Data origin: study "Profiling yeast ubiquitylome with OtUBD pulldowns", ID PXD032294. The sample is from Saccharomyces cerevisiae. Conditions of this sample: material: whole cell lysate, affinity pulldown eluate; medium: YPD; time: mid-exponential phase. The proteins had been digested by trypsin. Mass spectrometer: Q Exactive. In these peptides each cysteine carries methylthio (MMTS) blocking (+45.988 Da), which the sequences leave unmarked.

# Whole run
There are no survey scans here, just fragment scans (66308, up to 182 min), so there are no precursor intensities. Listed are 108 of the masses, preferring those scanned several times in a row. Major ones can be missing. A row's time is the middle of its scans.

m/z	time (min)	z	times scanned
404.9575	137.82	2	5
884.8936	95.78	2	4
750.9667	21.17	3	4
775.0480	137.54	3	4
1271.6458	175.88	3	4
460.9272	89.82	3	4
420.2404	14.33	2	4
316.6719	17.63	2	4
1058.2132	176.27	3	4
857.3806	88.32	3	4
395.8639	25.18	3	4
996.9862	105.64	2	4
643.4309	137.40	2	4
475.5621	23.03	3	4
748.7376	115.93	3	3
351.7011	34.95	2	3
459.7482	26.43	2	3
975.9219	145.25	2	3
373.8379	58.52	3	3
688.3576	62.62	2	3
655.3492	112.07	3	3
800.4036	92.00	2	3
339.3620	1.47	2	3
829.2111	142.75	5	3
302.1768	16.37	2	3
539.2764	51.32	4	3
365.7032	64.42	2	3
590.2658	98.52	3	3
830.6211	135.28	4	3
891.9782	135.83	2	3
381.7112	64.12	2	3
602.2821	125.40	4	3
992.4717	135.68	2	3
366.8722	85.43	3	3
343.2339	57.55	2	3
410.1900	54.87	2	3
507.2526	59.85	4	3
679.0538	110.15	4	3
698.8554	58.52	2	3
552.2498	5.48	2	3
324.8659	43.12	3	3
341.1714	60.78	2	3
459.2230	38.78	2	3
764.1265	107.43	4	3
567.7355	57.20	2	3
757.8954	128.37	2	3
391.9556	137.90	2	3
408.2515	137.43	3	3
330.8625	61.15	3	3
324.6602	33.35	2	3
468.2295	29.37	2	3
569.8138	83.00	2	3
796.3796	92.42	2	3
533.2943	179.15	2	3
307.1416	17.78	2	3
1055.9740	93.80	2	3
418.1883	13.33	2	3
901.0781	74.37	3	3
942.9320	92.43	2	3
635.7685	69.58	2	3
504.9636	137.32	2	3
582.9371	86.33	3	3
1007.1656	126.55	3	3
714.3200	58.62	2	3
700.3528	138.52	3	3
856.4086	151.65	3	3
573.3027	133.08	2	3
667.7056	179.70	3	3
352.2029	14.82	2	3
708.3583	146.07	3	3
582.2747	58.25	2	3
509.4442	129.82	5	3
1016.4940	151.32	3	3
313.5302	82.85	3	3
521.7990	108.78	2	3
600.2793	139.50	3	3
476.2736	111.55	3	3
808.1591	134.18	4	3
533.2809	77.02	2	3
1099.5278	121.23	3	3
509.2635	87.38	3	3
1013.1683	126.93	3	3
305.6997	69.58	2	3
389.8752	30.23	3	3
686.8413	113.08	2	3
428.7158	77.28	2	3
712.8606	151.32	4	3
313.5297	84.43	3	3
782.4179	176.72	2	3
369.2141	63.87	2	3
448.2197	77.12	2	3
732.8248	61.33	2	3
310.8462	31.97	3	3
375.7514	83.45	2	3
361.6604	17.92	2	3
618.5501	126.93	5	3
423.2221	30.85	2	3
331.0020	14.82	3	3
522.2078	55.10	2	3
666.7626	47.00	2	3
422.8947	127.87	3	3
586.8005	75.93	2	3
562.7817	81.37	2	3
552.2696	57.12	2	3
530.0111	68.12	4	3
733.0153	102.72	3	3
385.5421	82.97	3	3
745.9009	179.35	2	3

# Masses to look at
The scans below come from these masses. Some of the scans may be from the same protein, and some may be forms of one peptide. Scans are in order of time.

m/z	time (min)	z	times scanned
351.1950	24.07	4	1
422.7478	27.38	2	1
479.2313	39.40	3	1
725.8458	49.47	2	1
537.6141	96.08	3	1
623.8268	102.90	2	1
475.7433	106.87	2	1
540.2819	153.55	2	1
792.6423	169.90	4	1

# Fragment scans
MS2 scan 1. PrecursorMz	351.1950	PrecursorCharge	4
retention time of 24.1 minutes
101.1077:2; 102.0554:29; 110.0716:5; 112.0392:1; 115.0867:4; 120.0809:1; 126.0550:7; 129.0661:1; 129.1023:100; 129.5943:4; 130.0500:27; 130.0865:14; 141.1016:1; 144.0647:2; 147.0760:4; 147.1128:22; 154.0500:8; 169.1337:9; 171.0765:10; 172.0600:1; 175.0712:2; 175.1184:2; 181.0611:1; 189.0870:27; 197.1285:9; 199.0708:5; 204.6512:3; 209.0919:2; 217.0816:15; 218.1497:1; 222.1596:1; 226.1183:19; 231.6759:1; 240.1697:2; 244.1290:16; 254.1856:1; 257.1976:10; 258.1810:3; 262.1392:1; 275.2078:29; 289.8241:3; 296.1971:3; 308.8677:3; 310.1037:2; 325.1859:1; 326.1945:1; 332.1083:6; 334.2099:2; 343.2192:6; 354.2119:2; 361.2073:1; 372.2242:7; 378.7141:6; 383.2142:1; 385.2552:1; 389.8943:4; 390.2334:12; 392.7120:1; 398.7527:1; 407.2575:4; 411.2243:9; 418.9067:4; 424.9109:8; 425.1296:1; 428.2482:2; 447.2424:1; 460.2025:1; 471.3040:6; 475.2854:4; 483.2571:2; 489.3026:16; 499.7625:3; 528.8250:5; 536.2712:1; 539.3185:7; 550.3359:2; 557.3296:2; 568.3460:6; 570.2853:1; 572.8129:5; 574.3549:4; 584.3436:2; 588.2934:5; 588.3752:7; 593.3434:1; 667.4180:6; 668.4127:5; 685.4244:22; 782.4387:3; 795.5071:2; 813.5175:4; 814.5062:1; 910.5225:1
Rank 1: [+42.0106]-SSEDKKPVVDKK
Match confidence: very strong
From: Ran-specific GTPase-activating protein 1 (YRB1, P41920)
What each peak is: y1-H2O at 129.1023, a1 at 102.0554, y2 at 275.2078, a2 at 189.0870, b1 at 130.0500, y1 at 147.1128, y6 at 685.4244, internal DK at 244.1290, y4 at 489.3026, b2 at 217.0816, y1-NH3 at 130.0865, y3 at 390.2334, y2-H2O at 257.1976, internal PV-CO at 169.1337, internal PV at 197.1285, internal PVVD at 411.2243, y11^3 at 424.9109, y3-H2O at 372.2242, internal PVVDK at 539.3185, y5 at 588.3752, y6^2 at 343.2192, y6-H2O at 667.4180, internal SED at 332.1083, y8^2 at 471.3040, y9^2 at 528.8250, b2-H2O at 199.0708, y7 at 813.5175, y7^2 at 407.2575, y2-NH3^2 at 129.5943, y2-NH3 at 258.1810, internal PVV at 296.1971, immonium K at 101.1077, y6-H2O^2 at 334.2099, y10-H2O^2 at 584.3436, y7-H2O at 795.5071, internal SEDK at 460.2025, y7-NH3^2 at 398.7527, y10^2 at 593.3434

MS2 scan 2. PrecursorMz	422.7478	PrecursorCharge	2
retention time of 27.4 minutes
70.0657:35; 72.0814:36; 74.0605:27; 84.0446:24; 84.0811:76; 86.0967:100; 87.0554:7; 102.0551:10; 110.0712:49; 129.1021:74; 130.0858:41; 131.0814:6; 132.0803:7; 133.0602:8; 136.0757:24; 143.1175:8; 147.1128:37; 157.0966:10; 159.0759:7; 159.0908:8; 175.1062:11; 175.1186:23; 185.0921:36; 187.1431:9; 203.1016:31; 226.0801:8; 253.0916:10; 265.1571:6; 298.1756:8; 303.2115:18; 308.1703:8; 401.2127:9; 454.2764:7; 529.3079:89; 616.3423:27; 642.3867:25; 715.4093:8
Rank 1: TTLPERK
Match confidence: very strong
From: Hexokinase-1 (HXK1, P04806)
What each peak is: immonium L/I at 86.0967, y4 at 529.3079, immonium K-NH3 at 84.0811, y1-H2O at 129.1021, y1-NH3 at 130.0858, y1 at 147.1128, b2-H2O at 185.0921, immonium P at 70.0657, b2 at 203.1016, a1 at 74.0605, y5 at 642.3867, immonium E-H2O at 84.0446, y2 at 303.2115, a2 at 175.1062, immonium E at 102.0551, b3-H2O at 298.1756, y4^2 at 265.1571

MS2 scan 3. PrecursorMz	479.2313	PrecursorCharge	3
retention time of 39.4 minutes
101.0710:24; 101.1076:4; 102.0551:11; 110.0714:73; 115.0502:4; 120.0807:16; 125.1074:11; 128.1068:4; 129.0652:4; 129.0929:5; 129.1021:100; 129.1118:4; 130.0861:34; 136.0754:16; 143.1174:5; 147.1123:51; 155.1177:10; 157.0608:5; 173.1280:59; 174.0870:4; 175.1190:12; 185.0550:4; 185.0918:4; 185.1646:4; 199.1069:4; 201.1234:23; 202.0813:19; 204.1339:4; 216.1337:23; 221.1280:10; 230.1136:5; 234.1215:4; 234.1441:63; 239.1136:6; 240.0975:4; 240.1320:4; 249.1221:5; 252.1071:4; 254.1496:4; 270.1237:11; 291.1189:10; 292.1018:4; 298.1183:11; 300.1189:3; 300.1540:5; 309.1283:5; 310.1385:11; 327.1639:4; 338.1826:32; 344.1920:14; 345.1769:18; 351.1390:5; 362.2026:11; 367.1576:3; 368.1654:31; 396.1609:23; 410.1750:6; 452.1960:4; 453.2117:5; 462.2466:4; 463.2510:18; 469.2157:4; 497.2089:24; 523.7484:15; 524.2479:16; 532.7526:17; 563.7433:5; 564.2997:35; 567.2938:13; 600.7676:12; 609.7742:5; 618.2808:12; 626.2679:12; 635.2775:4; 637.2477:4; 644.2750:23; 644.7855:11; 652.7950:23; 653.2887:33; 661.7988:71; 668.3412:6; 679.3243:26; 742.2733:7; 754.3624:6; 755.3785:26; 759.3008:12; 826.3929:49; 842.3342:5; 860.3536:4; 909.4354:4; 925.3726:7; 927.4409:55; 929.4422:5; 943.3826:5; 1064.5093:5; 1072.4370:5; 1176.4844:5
Rank 1: LSGNHTFDTTQSK
Match confidence: very strong
From: Hexokinase-1 (HXK1, P04806)
What each peak is: y1-H2O at 129.1021, immonium H at 110.0714, y12^2 at 661.7988, y2 at 234.1441, a2 at 173.1280, y8 at 927.4409, y1 at 147.1123, y7 at 826.3929, y5 at 564.2997, y1-NH3 at 130.0861, y12-NH3^2 at 653.2887, y6 at 679.3243, immonium Q at 101.0710, y2-H2O at 216.1337, y12-H2O^2 at 652.7950, internal SGNH at 396.1609, b2 at 201.1234, y4 at 463.2510, y3-NH3 at 345.1769, y9^2 at 532.7526, immonium F at 120.0807, y9-H2O^2 M+1 at 524.2479, y9-H2O^2 at 523.7484, y3-H2O at 344.1920, y11^2 at 618.2808, y3 at 362.2026, internal TF-CO at 221.1280, internal HT at 239.1136, internal GNHT at 410.1750, internal TQ at 230.1136, internal TF at 249.1221, y11-NH3^2 at 609.7742, internal GNH at 309.1283, y8-H2O at 909.4354, immonium K at 101.1076, internal NH at 252.1071, b3-H2O at 240.1320

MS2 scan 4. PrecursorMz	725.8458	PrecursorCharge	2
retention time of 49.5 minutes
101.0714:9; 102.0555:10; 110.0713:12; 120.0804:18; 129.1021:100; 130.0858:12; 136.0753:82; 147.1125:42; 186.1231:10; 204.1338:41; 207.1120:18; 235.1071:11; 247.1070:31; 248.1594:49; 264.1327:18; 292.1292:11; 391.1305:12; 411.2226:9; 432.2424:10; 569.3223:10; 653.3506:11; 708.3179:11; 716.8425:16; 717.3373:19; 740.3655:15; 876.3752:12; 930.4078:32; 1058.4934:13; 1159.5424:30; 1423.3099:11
Rank 1: QYTKDEQFYTK
Match confidence: very strong
From: 26S proteasome regulatory subunit RPN2 (RPN2, P32565)
What each peak is: y1-H2O at 129.1021, immonium Y at 136.0753, y2 at 248.1594, y1 at 147.1125, y7 at 930.4078, y9 at 1159.5424, precursor-NH3^2 at 717.3373, immonium F at 120.0804, a2 at 264.1327, precursor-H2O^2 at 716.8425, y1-NH3 at 130.0858, b7-NH3 at 876.3752, b2 at 292.1292, immonium E at 102.0555, y3 at 411.2226, a1 at 101.0714

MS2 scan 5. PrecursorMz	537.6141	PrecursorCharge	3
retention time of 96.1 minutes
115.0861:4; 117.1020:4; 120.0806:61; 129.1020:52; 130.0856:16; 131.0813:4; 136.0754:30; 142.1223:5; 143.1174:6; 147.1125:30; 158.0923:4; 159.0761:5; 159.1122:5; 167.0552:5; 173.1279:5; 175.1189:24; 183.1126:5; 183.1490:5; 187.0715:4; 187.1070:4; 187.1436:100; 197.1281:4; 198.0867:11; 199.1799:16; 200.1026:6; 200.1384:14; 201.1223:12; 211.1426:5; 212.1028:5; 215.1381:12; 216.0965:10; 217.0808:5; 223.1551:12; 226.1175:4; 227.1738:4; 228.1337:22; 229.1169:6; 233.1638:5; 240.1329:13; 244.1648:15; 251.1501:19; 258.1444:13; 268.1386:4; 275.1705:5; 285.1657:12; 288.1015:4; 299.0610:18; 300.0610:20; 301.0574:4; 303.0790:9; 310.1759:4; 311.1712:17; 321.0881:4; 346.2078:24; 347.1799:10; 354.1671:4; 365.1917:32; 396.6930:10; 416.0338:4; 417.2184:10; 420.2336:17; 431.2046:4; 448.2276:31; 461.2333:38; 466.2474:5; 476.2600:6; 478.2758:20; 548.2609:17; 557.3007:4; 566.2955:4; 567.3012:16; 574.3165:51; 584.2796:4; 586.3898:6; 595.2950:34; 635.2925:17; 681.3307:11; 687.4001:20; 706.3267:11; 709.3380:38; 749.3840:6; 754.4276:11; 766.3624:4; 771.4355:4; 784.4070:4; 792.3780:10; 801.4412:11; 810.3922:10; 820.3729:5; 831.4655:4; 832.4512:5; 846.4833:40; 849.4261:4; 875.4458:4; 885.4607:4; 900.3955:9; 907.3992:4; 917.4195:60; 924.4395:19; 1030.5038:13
Rank 1: RQYFNTNLLDAQK
Match confidence: very strong
From: mRNA 3'-end-processing protein RNA14 (RNA14, P25298)
What each peak is: immonium F at 120.0806, y1-H2O at 129.1020, y5 at 574.3165, y4 at 461.2333, b5 at 709.3380, b4 at 595.2950, b3 at 448.2276, y1 at 147.1125, immonium Y at 136.0754, y3 at 346.2078, y6 at 687.4001, a3 at 420.2336, y1-NH3 at 130.0856, a4 at 567.3012, y2-NH3 at 258.1444, b2 at 285.1657, y7 at 801.4412, b6 at 810.3922, b6-H2O at 792.3780, b6-H2O^2 at 396.6930, y2 at 275.1705, b3-NH3 at 431.2046, b7-NH3 at 907.3992, y8-NH3 at 885.4607, b2-NH3 at 268.1386

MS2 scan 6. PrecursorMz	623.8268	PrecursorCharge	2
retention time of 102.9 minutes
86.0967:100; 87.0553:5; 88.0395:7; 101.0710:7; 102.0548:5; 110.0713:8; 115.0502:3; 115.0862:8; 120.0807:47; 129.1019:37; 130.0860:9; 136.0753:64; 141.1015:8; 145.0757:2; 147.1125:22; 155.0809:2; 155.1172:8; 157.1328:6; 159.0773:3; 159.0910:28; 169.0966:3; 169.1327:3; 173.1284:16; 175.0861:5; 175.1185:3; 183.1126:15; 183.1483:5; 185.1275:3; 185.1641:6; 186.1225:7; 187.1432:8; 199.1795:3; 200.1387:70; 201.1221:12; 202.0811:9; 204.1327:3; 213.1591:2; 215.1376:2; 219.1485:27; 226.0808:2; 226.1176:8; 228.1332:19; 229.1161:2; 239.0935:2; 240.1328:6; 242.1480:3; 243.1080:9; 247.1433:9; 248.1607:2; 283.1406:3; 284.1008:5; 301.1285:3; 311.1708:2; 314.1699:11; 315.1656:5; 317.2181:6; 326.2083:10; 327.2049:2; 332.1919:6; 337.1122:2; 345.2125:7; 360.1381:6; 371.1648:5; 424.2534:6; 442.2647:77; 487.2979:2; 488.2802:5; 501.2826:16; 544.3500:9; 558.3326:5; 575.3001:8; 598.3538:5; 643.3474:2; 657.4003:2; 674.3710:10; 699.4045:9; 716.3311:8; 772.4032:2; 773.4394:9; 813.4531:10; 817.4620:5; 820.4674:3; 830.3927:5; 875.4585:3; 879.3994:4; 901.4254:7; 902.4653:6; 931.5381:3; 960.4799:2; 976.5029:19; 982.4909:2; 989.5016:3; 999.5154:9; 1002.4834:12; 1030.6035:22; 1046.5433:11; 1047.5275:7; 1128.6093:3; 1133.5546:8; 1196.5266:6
Rank 1: LSGSEVVDELAK
Match confidence: very strong
From: CWF19-like protein DRN1 (DRN1, P53255)
What each peak is: immonium L/I at 86.0967, y4-H2O at 442.2647, y2-H2O at 200.1387, y1-H2O at 129.1019, y1 at 147.1125, a2 at 173.1284, b2-H2O at 183.1126, b2 at 201.1221, internal VVD at 314.1699, y10 at 1046.5433, y6 at 674.3710, y7 at 773.4394, y1-NH3 at 130.0860, y5 at 575.3001, y11 at 1133.5546, immonium D at 88.0395, y8 at 902.4653, b3-H2O at 240.1328, immonium E at 102.0548, y9 at 989.5016

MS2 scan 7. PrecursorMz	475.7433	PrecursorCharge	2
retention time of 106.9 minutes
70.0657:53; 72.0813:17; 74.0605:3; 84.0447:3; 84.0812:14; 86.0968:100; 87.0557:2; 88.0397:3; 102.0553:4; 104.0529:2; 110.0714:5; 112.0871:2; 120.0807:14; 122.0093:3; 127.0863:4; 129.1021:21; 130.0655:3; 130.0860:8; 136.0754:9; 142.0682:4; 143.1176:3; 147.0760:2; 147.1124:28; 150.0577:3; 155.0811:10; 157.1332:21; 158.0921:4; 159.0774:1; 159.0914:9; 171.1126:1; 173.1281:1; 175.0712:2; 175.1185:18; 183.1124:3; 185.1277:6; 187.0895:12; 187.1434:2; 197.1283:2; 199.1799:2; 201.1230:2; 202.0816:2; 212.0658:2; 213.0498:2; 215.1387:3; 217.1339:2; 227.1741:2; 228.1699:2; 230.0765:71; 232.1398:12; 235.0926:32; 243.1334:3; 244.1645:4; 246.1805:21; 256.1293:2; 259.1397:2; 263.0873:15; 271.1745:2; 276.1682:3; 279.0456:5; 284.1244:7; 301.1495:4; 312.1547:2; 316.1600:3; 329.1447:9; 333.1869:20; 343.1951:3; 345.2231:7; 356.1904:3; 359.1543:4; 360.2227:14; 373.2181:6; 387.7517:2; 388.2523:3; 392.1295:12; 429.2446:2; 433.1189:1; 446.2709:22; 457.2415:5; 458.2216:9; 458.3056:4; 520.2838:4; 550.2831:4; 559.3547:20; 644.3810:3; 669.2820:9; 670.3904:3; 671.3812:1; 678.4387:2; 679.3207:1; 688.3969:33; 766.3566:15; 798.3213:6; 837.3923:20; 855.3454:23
Rank 1: LCELIGTR
Match confidence: very strong
From: Hexokinase-1 (HXK1, P04806)
What each peak is: immonium L/I at 86.0968, y6 at 688.3969, a2 at 235.0926, y4 at 446.2709, y5 at 559.3547, y3 at 333.1869, y7 at 837.3923, y1 at 175.1185, b2 at 263.0873, b3 at 392.1295, y1-NH3 at 158.0921, immonium E at 102.0553, y6-H2O at 670.3904, immonium E-H2O at 84.0447, y2 at 276.1682, y3-NH3 at 316.1600, immonium T at 74.0605, immonium R-NH3 at 112.0871, y4-NH3 at 429.2446, y2-NH3 at 259.1397, y5-H2O^2 at 271.1745

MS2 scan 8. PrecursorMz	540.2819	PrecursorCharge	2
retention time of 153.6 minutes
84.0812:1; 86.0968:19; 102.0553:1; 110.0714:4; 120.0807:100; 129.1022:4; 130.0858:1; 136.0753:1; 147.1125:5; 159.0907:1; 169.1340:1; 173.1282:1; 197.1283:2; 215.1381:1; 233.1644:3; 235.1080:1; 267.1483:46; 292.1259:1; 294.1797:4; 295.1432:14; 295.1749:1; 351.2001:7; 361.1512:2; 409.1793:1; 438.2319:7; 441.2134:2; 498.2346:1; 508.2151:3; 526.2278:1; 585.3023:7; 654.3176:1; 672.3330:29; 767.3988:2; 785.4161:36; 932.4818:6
Rank 1: FFISFSGFK
Match confidence: very strong
From: Family of serine hydrolases 3 (FSH3, Q99369)
What each peak is: immonium F at 120.0807, a2 at 267.1483, y7 at 785.4161, y6 at 672.3330, immonium L/I at 86.0968, b2 at 295.1432, y3 at 351.2001, y4 at 438.2319, y5 at 585.3023, y8 at 932.4818, y1 at 147.1125, y1-H2O at 129.1022, y2 at 294.1797, y7-H2O at 767.3988, immonium K-NH3 at 84.0812, y6-H2O at 654.3176, internal FSG at 292.1259, internal SF at 235.1080, y1-NH3 at 130.0858

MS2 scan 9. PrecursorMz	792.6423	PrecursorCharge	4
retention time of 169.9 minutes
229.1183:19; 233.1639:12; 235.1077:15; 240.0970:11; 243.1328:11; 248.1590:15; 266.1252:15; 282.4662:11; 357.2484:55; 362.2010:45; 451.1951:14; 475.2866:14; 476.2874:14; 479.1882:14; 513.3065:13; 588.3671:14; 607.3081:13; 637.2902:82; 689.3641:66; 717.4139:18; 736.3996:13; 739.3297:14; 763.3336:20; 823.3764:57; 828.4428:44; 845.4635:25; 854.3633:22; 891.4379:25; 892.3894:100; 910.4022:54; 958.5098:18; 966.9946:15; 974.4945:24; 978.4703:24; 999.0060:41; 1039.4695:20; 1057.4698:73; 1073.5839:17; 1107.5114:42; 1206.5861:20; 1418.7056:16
Rank 1: HQEELWSFIADSLKDFM[+15.9949]VEQELLNTK selected as M+1
Match confidence: very strong
From: Hexokinase-1 (HXK1, P04806)
What each peak is: b7-H2O at 892.3894, b5 at 637.2902, b8 at 1057.4698, b6 at 823.3764, b7 at 910.4022, y3 at 362.2010, y7-NH3 at 828.4428, y17^2 at 999.0060, y7 at 845.4635, b15-H2O^2 at 891.4379, b8-H2O at 1039.4695, internal VE at 229.1183, y6 at 717.4139, y9 at 1073.5839, y12-CH4SO at 1418.7056, y17-CH4SO^2 at 966.9946, internal SF at 235.1077, y2 at 248.1590, b2 at 266.1252, y5 at 588.3671, y4 at 475.2866, internal EL at 243.1328

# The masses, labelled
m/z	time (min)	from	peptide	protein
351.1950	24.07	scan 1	[+42.0106]-SSEDKKPVVDKK	YRB1
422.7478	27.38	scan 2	TTLPERK	HXK1
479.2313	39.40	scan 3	LSGNHTFDTTQSK	HXK1
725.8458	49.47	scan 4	QYTKDEQFYTK	RPN2
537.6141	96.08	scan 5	RQYFNTNLLDAQK	RNA14
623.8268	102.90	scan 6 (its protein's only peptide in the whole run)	LSGSEVVDELAK	DRN1 (rests on one peptide)
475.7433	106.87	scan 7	LCELIGTR	HXK1
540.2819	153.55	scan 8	FFISFSGFK	FSH3
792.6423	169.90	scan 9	HQEELWSFIADSLKDFM[+15.9949]VEQELLNTK selected as M+1	HXK1

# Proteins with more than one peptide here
- Scans 2, 3, 7 and 9: 4 peptides of Hexokinase-1 (HXK1, P04806). These scans cover residues 99-111, 123-148, 373-379 and 384-391 of its 485 residues.